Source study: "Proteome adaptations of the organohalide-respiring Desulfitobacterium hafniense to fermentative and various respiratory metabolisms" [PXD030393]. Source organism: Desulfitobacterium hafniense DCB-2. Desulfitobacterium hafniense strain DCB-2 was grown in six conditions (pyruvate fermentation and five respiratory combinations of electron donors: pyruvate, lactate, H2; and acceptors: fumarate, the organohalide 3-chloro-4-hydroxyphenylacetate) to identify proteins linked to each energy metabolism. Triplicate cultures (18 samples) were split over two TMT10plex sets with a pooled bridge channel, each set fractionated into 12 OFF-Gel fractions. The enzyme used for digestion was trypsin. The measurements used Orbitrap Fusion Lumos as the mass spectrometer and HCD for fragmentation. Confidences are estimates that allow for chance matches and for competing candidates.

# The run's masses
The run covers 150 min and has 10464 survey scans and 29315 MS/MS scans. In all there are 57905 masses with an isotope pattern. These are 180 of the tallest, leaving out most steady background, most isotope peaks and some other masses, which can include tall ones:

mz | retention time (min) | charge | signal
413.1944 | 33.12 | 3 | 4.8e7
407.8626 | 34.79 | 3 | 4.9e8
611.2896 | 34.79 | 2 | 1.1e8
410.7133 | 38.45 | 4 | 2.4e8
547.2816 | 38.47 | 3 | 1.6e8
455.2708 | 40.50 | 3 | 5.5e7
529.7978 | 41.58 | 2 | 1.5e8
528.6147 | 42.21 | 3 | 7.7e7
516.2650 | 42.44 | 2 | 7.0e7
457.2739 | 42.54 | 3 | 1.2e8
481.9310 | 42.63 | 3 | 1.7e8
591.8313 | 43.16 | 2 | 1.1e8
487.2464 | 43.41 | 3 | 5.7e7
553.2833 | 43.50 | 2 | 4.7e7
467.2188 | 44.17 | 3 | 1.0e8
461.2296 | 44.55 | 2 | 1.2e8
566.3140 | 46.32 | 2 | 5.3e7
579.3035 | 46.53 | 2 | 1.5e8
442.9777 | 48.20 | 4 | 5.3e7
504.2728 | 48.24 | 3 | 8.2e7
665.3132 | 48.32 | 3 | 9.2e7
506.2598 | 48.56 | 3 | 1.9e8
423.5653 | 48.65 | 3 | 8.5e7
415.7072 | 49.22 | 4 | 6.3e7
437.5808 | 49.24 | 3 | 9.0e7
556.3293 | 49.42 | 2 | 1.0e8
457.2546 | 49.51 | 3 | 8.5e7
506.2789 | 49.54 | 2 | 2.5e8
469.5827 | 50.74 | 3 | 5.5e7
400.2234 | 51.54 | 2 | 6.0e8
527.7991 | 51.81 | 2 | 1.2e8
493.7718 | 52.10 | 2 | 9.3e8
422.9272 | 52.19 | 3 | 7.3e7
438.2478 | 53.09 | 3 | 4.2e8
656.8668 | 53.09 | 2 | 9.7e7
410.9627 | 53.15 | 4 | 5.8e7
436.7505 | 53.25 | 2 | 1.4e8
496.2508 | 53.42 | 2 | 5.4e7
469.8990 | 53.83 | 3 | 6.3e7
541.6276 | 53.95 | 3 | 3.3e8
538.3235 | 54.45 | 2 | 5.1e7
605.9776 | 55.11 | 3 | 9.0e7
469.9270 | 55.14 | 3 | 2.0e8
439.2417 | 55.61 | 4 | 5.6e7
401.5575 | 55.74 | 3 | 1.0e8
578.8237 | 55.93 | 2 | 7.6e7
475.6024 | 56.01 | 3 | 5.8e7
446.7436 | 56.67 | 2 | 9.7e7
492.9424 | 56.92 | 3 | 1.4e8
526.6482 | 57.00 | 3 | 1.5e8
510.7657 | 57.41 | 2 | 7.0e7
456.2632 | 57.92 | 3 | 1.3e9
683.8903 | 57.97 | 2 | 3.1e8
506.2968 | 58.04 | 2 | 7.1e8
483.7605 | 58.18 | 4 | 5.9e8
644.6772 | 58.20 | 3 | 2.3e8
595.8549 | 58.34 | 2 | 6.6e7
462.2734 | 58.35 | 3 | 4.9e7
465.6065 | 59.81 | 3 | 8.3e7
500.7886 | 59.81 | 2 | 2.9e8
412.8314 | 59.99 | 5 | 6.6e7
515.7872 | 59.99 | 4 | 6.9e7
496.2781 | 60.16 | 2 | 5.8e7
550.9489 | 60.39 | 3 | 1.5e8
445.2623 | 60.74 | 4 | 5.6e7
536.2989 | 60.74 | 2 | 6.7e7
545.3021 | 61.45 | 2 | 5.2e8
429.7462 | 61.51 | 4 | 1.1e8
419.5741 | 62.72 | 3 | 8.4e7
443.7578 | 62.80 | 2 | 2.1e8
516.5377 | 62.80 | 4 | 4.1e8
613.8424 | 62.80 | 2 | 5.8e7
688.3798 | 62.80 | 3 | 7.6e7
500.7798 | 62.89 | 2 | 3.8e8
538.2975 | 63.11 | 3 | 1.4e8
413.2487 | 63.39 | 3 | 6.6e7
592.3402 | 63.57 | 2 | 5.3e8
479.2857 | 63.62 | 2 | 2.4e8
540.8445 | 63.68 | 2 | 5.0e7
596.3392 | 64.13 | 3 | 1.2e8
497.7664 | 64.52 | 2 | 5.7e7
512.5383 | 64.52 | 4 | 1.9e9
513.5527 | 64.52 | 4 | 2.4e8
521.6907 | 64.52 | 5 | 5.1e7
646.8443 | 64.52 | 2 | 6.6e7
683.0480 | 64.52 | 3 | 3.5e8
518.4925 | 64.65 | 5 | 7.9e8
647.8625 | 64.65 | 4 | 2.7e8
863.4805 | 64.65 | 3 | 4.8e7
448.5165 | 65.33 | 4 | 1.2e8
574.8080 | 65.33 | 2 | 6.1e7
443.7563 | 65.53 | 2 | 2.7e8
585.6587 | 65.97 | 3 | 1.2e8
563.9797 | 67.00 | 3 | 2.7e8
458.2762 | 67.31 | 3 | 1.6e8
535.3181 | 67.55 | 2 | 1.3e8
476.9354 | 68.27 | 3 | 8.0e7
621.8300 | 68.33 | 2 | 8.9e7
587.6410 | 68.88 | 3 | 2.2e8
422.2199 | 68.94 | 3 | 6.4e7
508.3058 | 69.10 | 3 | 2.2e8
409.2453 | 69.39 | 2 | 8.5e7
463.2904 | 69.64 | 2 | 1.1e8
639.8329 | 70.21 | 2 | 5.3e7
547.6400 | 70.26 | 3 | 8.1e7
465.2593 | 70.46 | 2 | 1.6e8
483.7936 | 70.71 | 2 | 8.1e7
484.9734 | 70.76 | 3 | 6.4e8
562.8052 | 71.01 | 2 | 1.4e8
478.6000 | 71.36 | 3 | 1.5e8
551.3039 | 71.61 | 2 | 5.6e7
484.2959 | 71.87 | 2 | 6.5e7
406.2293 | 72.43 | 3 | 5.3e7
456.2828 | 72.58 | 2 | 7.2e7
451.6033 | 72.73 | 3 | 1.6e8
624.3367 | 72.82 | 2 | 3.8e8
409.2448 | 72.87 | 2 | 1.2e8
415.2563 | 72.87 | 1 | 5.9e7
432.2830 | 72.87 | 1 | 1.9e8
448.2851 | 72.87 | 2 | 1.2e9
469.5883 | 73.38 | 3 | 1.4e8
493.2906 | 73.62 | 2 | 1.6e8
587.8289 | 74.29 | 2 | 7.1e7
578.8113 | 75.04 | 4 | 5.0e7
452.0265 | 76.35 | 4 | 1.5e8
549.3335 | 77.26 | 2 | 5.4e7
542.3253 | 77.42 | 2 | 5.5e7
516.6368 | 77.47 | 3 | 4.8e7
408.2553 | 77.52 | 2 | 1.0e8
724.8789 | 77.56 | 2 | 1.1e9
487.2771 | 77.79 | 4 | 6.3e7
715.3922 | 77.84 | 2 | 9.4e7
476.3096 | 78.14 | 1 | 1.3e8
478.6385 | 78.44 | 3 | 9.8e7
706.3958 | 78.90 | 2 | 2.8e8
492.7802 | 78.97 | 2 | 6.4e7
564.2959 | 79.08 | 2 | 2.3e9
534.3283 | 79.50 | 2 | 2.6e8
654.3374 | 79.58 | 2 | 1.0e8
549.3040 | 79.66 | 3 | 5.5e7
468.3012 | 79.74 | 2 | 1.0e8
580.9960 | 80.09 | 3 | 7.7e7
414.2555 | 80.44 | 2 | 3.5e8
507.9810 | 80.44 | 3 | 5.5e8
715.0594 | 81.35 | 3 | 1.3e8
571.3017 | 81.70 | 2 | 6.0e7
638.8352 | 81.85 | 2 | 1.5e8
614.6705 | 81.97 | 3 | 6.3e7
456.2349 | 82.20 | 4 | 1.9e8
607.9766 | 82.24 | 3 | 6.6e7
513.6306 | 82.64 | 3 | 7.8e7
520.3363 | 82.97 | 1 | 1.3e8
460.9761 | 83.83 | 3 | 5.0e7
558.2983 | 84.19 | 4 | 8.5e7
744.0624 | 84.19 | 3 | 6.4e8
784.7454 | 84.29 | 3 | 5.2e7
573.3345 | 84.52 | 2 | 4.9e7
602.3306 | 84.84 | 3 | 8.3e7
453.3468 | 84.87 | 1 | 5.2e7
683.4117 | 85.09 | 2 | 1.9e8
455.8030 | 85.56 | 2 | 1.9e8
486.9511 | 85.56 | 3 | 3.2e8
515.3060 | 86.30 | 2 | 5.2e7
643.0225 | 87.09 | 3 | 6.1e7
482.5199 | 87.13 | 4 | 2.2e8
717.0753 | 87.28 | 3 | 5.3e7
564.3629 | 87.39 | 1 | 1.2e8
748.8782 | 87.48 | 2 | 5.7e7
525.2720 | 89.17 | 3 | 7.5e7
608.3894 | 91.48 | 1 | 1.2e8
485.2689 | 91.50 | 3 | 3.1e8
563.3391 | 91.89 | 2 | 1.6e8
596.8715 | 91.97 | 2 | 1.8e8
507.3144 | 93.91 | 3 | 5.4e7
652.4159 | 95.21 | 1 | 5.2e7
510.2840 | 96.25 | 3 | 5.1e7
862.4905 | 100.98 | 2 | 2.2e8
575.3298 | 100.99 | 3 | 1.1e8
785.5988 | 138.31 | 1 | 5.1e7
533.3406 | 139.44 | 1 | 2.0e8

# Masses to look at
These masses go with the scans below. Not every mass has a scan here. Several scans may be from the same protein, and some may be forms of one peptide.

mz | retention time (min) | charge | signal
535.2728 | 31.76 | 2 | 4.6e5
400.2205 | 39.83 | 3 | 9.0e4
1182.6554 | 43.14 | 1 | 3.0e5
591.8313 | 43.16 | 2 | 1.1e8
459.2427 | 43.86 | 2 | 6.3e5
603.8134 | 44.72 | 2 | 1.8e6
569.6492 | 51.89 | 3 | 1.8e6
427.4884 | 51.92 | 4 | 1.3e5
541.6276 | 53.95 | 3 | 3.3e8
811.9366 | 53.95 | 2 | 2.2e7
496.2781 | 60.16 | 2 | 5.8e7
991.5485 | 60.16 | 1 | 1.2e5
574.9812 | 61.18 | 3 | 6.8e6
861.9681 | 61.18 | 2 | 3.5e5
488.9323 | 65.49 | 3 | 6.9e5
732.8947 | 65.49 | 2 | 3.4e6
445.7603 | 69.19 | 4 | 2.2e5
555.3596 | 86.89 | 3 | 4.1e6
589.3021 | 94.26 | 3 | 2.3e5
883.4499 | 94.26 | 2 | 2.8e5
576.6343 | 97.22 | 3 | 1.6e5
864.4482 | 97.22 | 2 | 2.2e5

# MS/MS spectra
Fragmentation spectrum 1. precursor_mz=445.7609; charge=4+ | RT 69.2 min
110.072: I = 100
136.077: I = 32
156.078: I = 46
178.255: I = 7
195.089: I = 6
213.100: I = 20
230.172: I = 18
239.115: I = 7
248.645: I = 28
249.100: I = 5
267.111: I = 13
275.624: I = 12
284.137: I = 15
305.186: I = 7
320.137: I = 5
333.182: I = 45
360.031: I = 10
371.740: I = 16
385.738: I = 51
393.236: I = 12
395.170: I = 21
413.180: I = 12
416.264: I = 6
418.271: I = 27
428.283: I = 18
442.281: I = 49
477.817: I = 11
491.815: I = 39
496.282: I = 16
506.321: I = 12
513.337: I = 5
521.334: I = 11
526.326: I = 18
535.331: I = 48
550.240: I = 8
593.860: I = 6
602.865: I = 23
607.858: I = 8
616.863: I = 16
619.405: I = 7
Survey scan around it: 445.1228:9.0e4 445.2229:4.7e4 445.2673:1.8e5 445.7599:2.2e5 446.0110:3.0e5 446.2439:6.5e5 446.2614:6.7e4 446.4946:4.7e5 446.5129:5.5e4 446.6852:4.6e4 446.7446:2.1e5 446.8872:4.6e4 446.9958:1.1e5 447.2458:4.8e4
Leading candidate: (+229.16)-YILLHEQTHIQR
How sure: 0.90
Competing matches: none in contention
From: Peptidase M56 BlaR1 (Dhaf_2099, B8FRZ7)
What each peak is: 110.072 [imm. H] | 136.077 [imm. Y] | 230.172 [tag ion] | 393.236 [b1] | 395.170 [int(HEQ)] | 416.264 [y3] | 506.321 [b2] | 619.405 [b3]

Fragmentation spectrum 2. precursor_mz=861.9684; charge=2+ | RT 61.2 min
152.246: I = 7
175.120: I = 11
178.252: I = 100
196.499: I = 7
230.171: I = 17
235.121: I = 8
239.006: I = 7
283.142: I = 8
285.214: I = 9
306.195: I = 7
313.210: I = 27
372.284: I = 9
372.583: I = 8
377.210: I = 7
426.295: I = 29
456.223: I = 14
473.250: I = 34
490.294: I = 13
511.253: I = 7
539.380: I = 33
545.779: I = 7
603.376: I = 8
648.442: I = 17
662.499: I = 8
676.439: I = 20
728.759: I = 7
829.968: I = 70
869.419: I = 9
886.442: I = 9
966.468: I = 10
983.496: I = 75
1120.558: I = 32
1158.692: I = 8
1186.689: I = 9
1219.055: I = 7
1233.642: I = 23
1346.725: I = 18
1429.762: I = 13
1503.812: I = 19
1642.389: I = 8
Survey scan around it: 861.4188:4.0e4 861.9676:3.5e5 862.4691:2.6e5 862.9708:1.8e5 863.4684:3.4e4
Leading candidate: (+229.16)-M(+15.99)IIHPGQVEPSNR
How sure: 0.99
Competing matches: none in contention
From: Citryl-CoA lyase (Dhaf_3086, B8G048)
What each peak is: 175.120 [y1] | 230.171 [tag ion] | 283.142 [int(PGQ)] | 377.210 [b1] | 426.295 [b2-CH4SO] | 456.223 [y4-NH3] | 473.250 [y4] | 490.294 [b2] | 511.253 [int(PGQVE)] | 539.380 [b3-CH4SO] | 603.376 [b3] | 676.439 [b4-CH4SO] | 829.968 [parent-CH4SO^2] | 869.419 [y8-NH3] | 886.442 [y8] | 966.468 [y9-NH3] | 983.496 [y9] | 1120.558 [y10] | 1186.689 [b9-CH4SO] | 1233.642 [y11] | 1346.725 [y12]

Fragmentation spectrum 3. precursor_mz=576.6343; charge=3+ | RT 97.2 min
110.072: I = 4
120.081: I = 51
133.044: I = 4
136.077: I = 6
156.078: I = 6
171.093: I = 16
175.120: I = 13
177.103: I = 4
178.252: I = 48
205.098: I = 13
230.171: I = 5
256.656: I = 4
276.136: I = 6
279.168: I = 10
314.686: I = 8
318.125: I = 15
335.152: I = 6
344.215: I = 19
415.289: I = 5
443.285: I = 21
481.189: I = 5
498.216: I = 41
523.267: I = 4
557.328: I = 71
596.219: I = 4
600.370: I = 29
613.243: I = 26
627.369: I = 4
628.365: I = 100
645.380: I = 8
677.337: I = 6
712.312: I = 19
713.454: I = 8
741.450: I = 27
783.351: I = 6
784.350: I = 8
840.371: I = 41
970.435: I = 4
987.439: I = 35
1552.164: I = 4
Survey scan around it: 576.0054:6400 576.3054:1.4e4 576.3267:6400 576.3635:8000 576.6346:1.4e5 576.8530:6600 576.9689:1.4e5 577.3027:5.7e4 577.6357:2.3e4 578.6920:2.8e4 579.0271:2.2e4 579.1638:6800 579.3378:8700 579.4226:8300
Leading candidate: (+229.16)-NVNAIFGAVDYC(+57.02)R
How sure: 0.99
Competing matches: none in contention
From: Citryl-CoA lyase (Dhaf_3086, B8G048)
What each peak is: 120.081 [imm. F] | 133.044 [imm. C(cam)] | 136.077 [imm. Y] | 175.120 [y1] | 177.103 [int(FG-CO)] | 205.098 [int(FG)] | 230.171 [tag ion] | 276.136 [int(FGA)] | 318.125 [y2-NH3] | 335.152 [y2] | 344.215 [b1] | 415.289 [a2] | 443.285 [b2] | 481.189 [y3-NH3] | 498.216 [y3] | 557.328 [b3] | 596.219 [y4-NH3] | 600.370 [a4] | 613.243 [y4] | 628.365 [b4] | 712.312 [y5] | 713.454 [a5] | 741.450 [b5] | 783.351 [y6] | 840.371 [y7] | 987.439 [y8]

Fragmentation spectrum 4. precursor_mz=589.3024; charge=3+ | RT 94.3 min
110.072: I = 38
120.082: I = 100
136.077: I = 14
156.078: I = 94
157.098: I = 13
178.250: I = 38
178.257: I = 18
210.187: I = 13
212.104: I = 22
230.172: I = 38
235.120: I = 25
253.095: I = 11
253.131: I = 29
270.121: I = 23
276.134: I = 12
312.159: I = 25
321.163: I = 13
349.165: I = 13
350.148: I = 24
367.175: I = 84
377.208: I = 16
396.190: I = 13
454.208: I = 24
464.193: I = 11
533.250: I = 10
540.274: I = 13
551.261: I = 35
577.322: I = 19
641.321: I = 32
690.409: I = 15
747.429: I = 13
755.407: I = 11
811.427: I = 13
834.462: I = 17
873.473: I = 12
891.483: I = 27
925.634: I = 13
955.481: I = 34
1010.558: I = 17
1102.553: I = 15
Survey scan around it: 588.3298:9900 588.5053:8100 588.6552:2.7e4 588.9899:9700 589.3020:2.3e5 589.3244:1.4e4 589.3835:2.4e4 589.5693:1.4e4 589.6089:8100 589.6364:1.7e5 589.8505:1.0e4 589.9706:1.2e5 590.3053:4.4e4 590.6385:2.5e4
Leading candidate: (+229.16)-M(+15.99)YTLGSGFIPSPNH
How sure: 0.99
Competing matches: none in contention
From: tryptophan synthase (Dhaf_0861, B8FX38)
What each peak is: 110.072 [imm. H] | 120.082 [imm. F] | 136.077 [imm. Y] | 156.078 [y1] | 212.104 [int(PN)] | 230.172 [tag ion] | 253.095 [y2-NH3] | 270.121 [y2] | 276.134 [y5^2] | 349.165 [y3-H2O] | 350.148 [y3-NH3] | 367.175 [y3] | 377.208 [b1] | 396.190 [int(PSPN)] | 454.208 [y4] | 533.250 [y5-H2O] | 540.274 [b2] | 551.261 [y5] | 577.322 [b3-CH4SO] | 641.321 [b3] | 690.409 [b4-CH4SO] | 747.429 [b5-CH4SO] | 811.427 [b5] | 834.462 [b6-CH4SO] | 891.483 [b7-CH4SO] | 955.481 [b7] | 1102.553 [b8]

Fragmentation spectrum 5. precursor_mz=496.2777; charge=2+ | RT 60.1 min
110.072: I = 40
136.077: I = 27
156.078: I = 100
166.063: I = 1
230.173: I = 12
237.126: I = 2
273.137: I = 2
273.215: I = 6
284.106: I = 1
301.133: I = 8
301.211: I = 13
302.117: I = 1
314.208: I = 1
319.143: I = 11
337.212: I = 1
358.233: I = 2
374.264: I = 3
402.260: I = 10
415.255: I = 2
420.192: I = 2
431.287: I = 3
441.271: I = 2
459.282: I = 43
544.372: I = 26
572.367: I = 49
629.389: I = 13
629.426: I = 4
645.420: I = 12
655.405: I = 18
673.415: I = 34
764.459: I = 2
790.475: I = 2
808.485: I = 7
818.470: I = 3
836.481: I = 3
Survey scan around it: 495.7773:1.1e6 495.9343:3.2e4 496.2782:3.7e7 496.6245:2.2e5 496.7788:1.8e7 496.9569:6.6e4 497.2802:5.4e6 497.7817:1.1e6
Leading candidate: (+229.16)-ATGLTYH
How sure: 0.99
Competing matches: none in contention
From: Haloacid dehalogenase domain protein hydrolase (Dhaf_3082, B8G044)
What each peak is: 110.072 [imm. H] | 136.077 [imm. Y] | 156.078 [y1] | 230.173 [tag ion] | 273.215 [a1] | 301.133 [y2-H2O] | 301.211 [b1] | 319.143 [y2] | 374.264 [a2] | 402.260 [b2] | 420.192 [y3] | 431.287 [a3] | 441.271 [b3-H2O] | 459.282 [b3] | 544.372 [a4] | 572.367 [b4] | 645.420 [a5] | 655.405 [b5-H2O] | 673.415 [b5] | 808.485 [a6] | 818.470 [b6-H2O] | 836.481 [b6]

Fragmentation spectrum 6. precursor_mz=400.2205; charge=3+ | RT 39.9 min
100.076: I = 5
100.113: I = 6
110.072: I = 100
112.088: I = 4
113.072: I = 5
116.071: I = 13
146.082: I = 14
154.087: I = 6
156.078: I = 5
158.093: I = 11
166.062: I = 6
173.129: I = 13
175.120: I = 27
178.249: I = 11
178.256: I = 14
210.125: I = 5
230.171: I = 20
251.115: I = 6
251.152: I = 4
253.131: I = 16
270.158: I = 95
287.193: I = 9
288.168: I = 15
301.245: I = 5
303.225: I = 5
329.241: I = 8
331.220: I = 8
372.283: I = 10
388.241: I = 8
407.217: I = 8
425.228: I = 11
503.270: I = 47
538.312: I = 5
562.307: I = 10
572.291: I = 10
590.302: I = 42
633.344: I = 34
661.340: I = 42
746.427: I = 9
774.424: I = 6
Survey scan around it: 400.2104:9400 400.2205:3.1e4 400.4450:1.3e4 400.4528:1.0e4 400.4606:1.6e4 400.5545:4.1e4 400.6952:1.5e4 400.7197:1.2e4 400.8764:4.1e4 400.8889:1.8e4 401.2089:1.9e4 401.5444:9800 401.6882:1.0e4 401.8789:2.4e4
Leading candidate: (+229.16)-TGDSAIHP(+15.99)R
How sure: 0.75
Competing matches: none in contention
From: 3-chloro-4-hydroxyphenylacetate reductive dehalogenase (cprA, P81594), if the peptide is right
What each peak is: 110.072 [imm. H] | 112.088 [imm. R-NH3] | 158.093 [y1-NH3] | 175.120 [y1] | 230.171 [tag ion] | 251.115 [int(HP(+15.99))] | 251.152 [int(IH)] | 270.158 [y2-H2O] | 288.168 [y2] | 303.225 [a1] | 331.220 [b1] | 388.241 [b2] | 407.217 [y3-H2O] | 425.228 [y3] | 503.270 [b3] | 538.312 [y4] | 562.307 [a4] | 572.291 [b4-H2O] | 590.302 [b4] | 633.344 [a5] | 661.340 [b5] | 746.427 [a6] | 774.424 [b6]

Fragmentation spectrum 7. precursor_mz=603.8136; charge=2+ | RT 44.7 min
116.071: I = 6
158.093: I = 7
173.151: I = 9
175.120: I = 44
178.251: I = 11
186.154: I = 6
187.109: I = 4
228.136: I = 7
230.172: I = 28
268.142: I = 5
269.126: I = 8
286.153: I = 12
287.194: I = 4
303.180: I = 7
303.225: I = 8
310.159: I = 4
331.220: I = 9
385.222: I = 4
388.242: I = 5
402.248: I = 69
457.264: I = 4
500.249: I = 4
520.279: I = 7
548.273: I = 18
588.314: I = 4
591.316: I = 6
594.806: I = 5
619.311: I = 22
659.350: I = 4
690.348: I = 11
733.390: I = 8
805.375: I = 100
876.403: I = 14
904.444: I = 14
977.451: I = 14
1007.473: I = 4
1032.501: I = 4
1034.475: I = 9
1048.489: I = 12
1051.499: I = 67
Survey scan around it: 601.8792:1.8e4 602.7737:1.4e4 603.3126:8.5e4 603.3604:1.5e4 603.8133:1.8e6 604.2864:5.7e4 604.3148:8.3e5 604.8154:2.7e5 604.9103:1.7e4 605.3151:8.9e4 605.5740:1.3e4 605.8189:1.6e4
Leading candidate: (+229.16)-TGC(+57.02)AADVQR
How sure: 0.99
Competing matches: none in contention
From: Citryl-CoA lyase (Dhaf_3086, B8G048)
What each peak is: 158.093 [y1-NH3] | 175.120 [y1] | 228.136 [int(VQ)] | 230.172 [tag ion] | 286.153 [y2-NH3] | 303.180 [y2] | 303.225 [a1] | 331.220 [b1] | 385.222 [y3-NH3] | 388.242 [b2] | 402.248 [y3] | 500.249 [y4-NH3] | 520.279 [a3] | 548.273 [b3] | 588.314 [y5] | 591.316 [a4] | 594.806 [parent-H2O^2] | 619.311 [b4] | 659.350 [y6] | 690.348 [b5] | 805.375 [b6] | 876.403 [y8] | 904.444 [b7] | 1032.501 [b8]

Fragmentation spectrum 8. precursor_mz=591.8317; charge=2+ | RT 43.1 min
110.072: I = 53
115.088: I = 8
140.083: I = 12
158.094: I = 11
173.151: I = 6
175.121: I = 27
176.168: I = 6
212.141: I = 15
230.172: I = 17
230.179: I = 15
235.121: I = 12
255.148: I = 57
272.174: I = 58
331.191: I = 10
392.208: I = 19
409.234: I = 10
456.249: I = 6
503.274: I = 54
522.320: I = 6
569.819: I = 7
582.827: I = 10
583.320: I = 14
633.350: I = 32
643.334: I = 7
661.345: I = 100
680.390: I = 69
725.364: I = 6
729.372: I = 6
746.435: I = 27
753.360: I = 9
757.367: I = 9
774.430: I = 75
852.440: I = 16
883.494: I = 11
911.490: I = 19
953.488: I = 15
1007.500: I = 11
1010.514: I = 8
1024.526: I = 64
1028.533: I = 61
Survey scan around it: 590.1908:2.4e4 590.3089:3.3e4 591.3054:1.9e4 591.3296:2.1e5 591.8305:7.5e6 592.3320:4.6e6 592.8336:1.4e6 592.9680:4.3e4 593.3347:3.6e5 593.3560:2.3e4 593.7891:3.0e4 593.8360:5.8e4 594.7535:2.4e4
Leading candidate: (+229.16)-TGDSAIHPR
How sure: 0.98
Competing matches: none in contention
From: 3-chloro-4-hydroxyphenylacetate reductive dehalogenase (cprA, P81594)
What each peak is: 110.072 [imm. H] | 158.094 [y1-NH3] | 175.121 [y1] | 230.172 [tag ion] | 235.121 [int(HP)] | 255.148 [y2-NH3] | 272.174 [y2] | 392.208 [y3-NH3] | 409.234 [y3] | 456.249 [b7^2] | 503.274 [b3] | 522.320 [y4] | 582.827 [parent-H2O^2] | 583.320 [parent-NH3^2] | 633.350 [a5] | 643.334 [b5-H2O] | 661.345 [b5] | 680.390 [y6] | 746.435 [a6] | 774.430 [b6] | 852.440 [y8] | 883.494 [a7] | 911.490 [b7]

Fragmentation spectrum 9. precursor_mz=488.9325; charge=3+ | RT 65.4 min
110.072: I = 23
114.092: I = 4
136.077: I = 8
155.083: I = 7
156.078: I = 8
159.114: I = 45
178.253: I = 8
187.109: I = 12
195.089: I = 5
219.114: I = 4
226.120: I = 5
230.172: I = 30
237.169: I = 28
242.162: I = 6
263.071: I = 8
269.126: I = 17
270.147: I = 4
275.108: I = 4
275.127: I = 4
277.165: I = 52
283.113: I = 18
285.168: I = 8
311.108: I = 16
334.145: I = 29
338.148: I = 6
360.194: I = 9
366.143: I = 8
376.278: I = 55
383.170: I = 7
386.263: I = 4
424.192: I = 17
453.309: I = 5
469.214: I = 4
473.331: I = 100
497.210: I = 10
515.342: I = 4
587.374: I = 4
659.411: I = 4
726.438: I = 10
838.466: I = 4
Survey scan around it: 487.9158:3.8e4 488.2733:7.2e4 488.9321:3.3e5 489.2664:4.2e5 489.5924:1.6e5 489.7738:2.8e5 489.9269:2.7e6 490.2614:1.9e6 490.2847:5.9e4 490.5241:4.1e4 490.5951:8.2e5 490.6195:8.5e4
Leading candidate: SVM(+15.99)YIPGNNPK(+229.16)
How sure: 0.99
Competing matches: none in contention
From: Citryl-CoA lyase (Dhaf_3086, B8G048)
What each peak is: 136.077 [imm. Y] | 155.083 [int(PG)] | 159.114 [a2] | 187.109 [b2] | 230.172 [tag ion] | 237.169 [y2^2] | 269.126 [int(PGN)] | 270.147 [b3-CH4SO] | 283.113 [int(M(+15.99)Y-CO)] | 311.108 [int(M(+15.99)Y)] | 334.145 [b3] | 376.278 [y1] | 383.170 [int(PGNN)] | 424.192 [int(M(+15.99)YI)] | 469.214 [a4] | 473.331 [y2] | 497.210 [b4] | 587.374 [y3] | 838.466 [y6-NH3]

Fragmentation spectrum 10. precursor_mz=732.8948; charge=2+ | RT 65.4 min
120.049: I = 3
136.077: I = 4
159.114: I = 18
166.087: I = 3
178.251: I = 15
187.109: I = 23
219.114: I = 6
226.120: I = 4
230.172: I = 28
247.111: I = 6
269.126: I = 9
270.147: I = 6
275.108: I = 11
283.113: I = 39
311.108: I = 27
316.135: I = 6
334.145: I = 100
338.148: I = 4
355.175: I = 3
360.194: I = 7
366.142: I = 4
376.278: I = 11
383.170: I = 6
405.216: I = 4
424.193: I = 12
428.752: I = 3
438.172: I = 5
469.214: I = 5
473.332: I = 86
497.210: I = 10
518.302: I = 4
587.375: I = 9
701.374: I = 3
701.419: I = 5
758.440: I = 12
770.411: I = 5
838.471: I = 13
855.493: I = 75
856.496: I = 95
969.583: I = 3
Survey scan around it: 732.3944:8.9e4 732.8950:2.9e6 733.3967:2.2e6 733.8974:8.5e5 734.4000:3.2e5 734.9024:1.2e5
The same neutral mass as scan 9, in a different charge state and at about the same time. Recurring here: scan 9's b2, b3, b4, y1, y2 and y3.
Leading candidate: SVM(+15.99)YIPGNNPK(+229.16)
How sure: 0.99
Competing matches: none in contention
From: Citryl-CoA lyase (Dhaf_3086, B8G048)
What each peak is: 136.077 [imm. Y] | 159.114 [a2] | 187.109 [b2] | 230.172 [tag ion] | 247.111 [int(VM(+15.99))] | 269.126 [int(PGN)] | 270.147 [b3-CH4SO] | 283.113 [int(M(+15.99)Y-CO)] | 311.108 [int(M(+15.99)Y)] | 316.135 [b3-H2O] | 334.145 [b3] | 376.278 [y1] | 383.170 [int(PGNN)] | 424.193 [int(M(+15.99)YI)] | 469.214 [a4] | 473.332 [y2] | 497.210 [b4] | 587.375 [y3] | 701.419 [y4] | 758.440 [y5] | 838.471 [y6-NH3] | 855.493 [y6]

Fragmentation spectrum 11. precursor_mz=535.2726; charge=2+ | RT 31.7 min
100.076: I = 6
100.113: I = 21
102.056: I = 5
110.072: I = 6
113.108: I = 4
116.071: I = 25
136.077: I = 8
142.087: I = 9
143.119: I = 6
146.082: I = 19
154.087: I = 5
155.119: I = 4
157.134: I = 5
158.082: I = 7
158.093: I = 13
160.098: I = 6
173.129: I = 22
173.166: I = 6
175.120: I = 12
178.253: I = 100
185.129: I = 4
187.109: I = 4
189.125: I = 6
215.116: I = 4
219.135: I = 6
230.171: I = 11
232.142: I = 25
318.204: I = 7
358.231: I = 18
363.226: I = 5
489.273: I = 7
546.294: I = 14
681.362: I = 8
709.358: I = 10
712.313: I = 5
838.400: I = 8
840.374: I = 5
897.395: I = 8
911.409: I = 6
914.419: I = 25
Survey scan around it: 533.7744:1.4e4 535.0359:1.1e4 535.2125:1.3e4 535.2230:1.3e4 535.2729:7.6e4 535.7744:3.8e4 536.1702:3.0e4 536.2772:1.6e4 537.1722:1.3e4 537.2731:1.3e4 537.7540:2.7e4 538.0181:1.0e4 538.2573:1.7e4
Leading candidate: (+229.16)-QMGYEGR
How sure: 0.99
Competing matches: none in contention
From: Citryl-CoA lyase (Dhaf_3086, B8G048)
What each peak is: 102.056 [imm. E] | 136.077 [imm. Y] | 158.093 [y1-NH3] | 175.120 [y1] | 215.116 [y2-NH3] | 230.171 [tag ion] | 232.142 [y2] | 358.231 [b1] | 489.273 [b2] | 546.294 [b3] | 681.362 [a4] | 709.358 [b4] | 712.313 [y6] | 838.400 [b5]

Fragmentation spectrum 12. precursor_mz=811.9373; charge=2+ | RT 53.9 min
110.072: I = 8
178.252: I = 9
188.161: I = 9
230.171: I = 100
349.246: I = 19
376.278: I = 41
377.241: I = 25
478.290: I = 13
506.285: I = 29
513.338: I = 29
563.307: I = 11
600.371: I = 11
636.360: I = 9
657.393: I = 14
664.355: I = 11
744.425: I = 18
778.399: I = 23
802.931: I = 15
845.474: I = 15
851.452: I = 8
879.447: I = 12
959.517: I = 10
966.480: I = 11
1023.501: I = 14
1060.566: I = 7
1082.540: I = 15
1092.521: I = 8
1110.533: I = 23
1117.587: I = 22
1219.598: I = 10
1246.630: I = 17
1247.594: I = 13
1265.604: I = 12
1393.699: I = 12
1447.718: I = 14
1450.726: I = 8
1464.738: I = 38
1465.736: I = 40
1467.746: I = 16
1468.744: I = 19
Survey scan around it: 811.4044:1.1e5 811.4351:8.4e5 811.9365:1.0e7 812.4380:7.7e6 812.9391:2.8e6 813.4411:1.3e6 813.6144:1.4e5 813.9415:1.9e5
Leading candidate: (+229.16)-FEGTNTSGSHK(+229.16)
How sure: 0.99
Competing matches: none in contention
From: tryptophan synthase (Dhaf_0861, B8FX38)
What each peak is: 110.072 [imm. H] | 230.171 [tag ion] | 349.246 [a1] | 376.278 [y1] | 377.241 [b1] | 478.290 [a2] | 506.285 [b2] | 513.338 [y2] | 563.307 [b3] | 600.371 [y3] | 636.360 [a4] | 657.393 [y4] | 664.355 [b4] | 744.425 [y5] | 778.399 [b5] | 802.931 [parent-H2O^2] | 845.474 [y6] | 851.452 [a6] | 879.447 [b6] | 959.517 [y7] | 966.480 [b7] | 1023.501 [b8] | 1060.566 [y8] | 1082.540 [a9] | 1092.521 [b9-H2O] | 1110.533 [b9] | 1117.587 [y9] | 1219.598 [a10] | 1246.630 [y10] | 1247.594 [b10]

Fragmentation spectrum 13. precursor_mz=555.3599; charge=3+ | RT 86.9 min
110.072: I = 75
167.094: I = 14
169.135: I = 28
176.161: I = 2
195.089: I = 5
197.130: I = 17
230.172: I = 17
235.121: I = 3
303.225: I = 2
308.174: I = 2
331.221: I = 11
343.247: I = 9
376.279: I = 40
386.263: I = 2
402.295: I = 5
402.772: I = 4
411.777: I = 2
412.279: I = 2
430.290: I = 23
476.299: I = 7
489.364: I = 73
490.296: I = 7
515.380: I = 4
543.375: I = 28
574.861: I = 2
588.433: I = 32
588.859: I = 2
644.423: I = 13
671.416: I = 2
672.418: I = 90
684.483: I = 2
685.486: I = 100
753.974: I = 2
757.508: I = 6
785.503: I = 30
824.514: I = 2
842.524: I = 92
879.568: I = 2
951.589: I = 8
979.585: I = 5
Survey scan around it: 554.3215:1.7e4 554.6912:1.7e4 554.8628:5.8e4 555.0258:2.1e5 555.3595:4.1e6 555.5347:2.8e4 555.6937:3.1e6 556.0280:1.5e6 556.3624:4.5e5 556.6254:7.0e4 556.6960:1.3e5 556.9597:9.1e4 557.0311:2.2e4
Leading candidate: (+229.16)-TVLEIGHPVIK(+229.16)
How sure: 0.99
Competing matches: none in contention
From: UspA domain protein (Dhaf_0384, B8G1S8)
What each peak is: 110.072 [imm. H] | 167.094 [int(GH-CO)] | 169.135 [int(PV-CO)] | 195.089 [int(GH)] | 197.130 [int(PV)] | 230.172 [tag ion] | 235.121 [int(HP)] | 303.225 [a1] | 308.174 [int(IGH)] | 331.221 [b1] | 343.247 [y4^2] | 376.279 [y1] | 402.295 [a2] | 411.777 [y5^2] | 412.279 [b2-H2O] | 430.290 [b2] | 489.364 [y2] | 490.296 [b7^2] | 515.380 [a3] | 543.375 [b3] | 588.433 [y3] | 644.423 [a4] | 672.418 [b4] | 685.486 [y4] | 757.508 [a5] | 785.503 [b5] | 824.514 [b6-H2O] | 842.524 [b6] | 879.568 [y6] | 951.589 [a7] | 979.585 [b7]

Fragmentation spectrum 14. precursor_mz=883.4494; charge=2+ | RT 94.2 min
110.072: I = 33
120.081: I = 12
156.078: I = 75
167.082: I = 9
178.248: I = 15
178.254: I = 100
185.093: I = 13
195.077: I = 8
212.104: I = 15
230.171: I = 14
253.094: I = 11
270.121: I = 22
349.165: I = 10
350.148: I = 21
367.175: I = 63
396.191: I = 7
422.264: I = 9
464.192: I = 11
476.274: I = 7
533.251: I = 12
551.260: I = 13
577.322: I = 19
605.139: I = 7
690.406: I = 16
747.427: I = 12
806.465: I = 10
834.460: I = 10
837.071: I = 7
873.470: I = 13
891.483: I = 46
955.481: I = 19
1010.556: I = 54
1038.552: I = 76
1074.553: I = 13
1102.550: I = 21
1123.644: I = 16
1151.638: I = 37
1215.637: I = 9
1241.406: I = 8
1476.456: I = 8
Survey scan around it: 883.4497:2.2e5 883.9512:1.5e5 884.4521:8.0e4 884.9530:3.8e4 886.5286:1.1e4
The same neutral mass as scan 4, at another charge and at about the same time. Shared peaks include that scan's b7, b8, y1, y2, y3 and y5.
Leading candidate: (+229.16)-M(+15.99)YTLGSGFIPSPNH
How sure: 0.90
Competing matches: none in contention
From: tryptophan synthase (Dhaf_0861, B8FX38)
What each peak is: 110.072 [imm. H] | 120.081 [imm. F] | 156.078 [y1] | 230.171 [tag ion] | 253.094 [y2-NH3] | 270.121 [y2] | 349.165 [y3-H2O] | 350.148 [y3-NH3] | 367.175 [y3] | 396.191 [int(PSPN)] | 476.274 [b2-CH4SO] | 533.251 [y5-H2O] | 551.260 [y5] | 577.322 [b3-CH4SO] | 690.406 [b4-CH4SO] | 747.427 [b5-CH4SO] | 834.460 [b6-CH4SO] | 891.483 [b7-CH4SO] | 955.481 [b7] | 1038.552 [b8-CH4SO] | 1074.553 [a8] | 1102.550 [b8] | 1151.638 [b9-CH4SO] | 1215.637 [b9]

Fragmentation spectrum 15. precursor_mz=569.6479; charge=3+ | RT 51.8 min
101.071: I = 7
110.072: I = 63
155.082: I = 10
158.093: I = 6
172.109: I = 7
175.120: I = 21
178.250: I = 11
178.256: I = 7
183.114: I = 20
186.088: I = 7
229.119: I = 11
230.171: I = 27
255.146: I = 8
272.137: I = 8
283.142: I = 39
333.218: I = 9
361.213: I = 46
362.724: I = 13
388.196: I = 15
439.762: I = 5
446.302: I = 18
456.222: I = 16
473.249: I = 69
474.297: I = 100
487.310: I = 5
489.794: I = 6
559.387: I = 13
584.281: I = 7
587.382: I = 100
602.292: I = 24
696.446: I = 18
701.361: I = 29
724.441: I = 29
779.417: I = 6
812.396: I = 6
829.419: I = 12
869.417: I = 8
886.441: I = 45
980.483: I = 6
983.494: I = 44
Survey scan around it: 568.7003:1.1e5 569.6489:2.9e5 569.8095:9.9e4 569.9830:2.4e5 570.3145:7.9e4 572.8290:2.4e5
Compared with scan 2, this peptide measures about 16.00 Da lighter. Recurring here: that scan's y1, y4, y8 and y9. Moved by the same mass: that scan's b1 to 361.213, b2 to 474.297, b3 to 587.382.
Leading candidate: (+229.16)-MIIHPGQVEPSNR
How sure: 0.99
Competing matches: none in contention
From: Citryl-CoA lyase (Dhaf_3086, B8G048)
What each peak is: 101.071 [imm. Q] | 110.072 [imm. H] | 155.082 [int(PG)] | 158.093 [y1-NH3] | 175.120 [y1] | 186.088 [int(GQ)] | 229.119 [int(VE)] | 230.171 [tag ion] | 272.137 [y2-NH3] | 283.142 [int(PGQ)] | 333.218 [a1] | 361.213 [b1] | 362.724 [b4^2] | 439.762 [b6^2] | 446.302 [a2] | 456.222 [y4-NH3] | 473.249 [y4] | 474.297 [b2] | 559.387 [a3] | 584.281 [y5-H2O] | 587.382 [b3] | 602.292 [y5] | 696.446 [a4] | 701.361 [y6] | 724.441 [b4] | 812.396 [y7-NH3] | 829.419 [y7] | 869.417 [y8-NH3] | 886.441 [y8] | 983.494 [y9]

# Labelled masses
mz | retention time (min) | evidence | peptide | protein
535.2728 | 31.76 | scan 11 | (+229.16)-QMGYEGR | Citryl-CoA lyase (B8G048)
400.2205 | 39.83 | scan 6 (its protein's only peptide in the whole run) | (+229.16)-TGDSAIHP(+15.99)R (uncertain) | cprA, if the peptide is right (rests on one peptide)
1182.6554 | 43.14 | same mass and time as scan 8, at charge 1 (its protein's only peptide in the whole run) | (+229.16)-TGDSAIHPR | cprA (rests on one peptide)
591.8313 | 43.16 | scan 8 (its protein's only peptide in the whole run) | (+229.16)-TGDSAIHPR | cprA (rests on one peptide)
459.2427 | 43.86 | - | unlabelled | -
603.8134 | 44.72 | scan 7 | (+229.16)-TGC(+57.02)AADVQR | Citryl-CoA lyase (B8G048)
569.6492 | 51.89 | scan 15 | (+229.16)-MIIHPGQVEPSNR | Citryl-CoA lyase (B8G048)
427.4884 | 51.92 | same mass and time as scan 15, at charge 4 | (+229.16)-MIIHPGQVEPSNR | Citryl-CoA lyase (B8G048)
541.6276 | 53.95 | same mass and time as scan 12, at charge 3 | (+229.16)-FEGTNTSGSHK(+229.16) | tryptophan synthase (B8FX38)
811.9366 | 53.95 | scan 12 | (+229.16)-FEGTNTSGSHK(+229.16) | tryptophan synthase (B8FX38)
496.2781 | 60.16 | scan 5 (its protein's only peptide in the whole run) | (+229.16)-ATGLTYH | Haloacid dehalogenase domain protein hydrolase (B8G044) (rests on one peptide)
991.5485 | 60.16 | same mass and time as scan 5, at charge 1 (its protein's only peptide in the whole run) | (+229.16)-ATGLTYH | Haloacid dehalogenase domain protein hydrolase (B8G044) (rests on one peptide)
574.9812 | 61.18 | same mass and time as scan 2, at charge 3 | (+229.16)-M(+15.99)IIHPGQVEPSNR | Citryl-CoA lyase (B8G048)
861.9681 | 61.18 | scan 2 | (+229.16)-M(+15.99)IIHPGQVEPSNR | Citryl-CoA lyase (B8G048)
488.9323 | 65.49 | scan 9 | SVM(+15.99)YIPGNNPK(+229.16) | Citryl-CoA lyase (B8G048)
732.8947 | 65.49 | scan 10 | SVM(+15.99)YIPGNNPK(+229.16) | Citryl-CoA lyase (B8G048)
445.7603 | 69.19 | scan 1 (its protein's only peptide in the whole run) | (+229.16)-YILLHEQTHIQR | Peptidase M56 BlaR1 (B8FRZ7) (rests on one peptide)
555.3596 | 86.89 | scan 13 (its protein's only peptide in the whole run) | (+229.16)-TVLEIGHPVIK(+229.16) | UspA domain protein (B8G1S8) (rests on one peptide)
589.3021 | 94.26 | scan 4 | (+229.16)-M(+15.99)YTLGSGFIPSPNH | tryptophan synthase (B8FX38)
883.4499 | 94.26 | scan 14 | (+229.16)-M(+15.99)YTLGSGFIPSPNH | tryptophan synthase (B8FX38)
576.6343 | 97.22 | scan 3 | (+229.16)-NVNAIFGAVDYC(+57.02)R | Citryl-CoA lyase (B8G048)
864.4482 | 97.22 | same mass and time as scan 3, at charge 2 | (+229.16)-NVNAIFGAVDYC(+57.02)R | Citryl-CoA lyase (B8G048)

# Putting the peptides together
- Scans 2, 3, 7, 9, 10, 11 and 15: 5 peptides of Citryl-CoA lyase (Dhaf_3086, B8G048). These scans cover residues 6-16, 95-103, 147-159 and 213-232 of its 295 residues.
- Scans 4, 12 and 14: 2 peptides of tryptophan synthase (Dhaf_0861, B8FX38). These scans cover residues 105-115 and 324-337 of its 455 residues.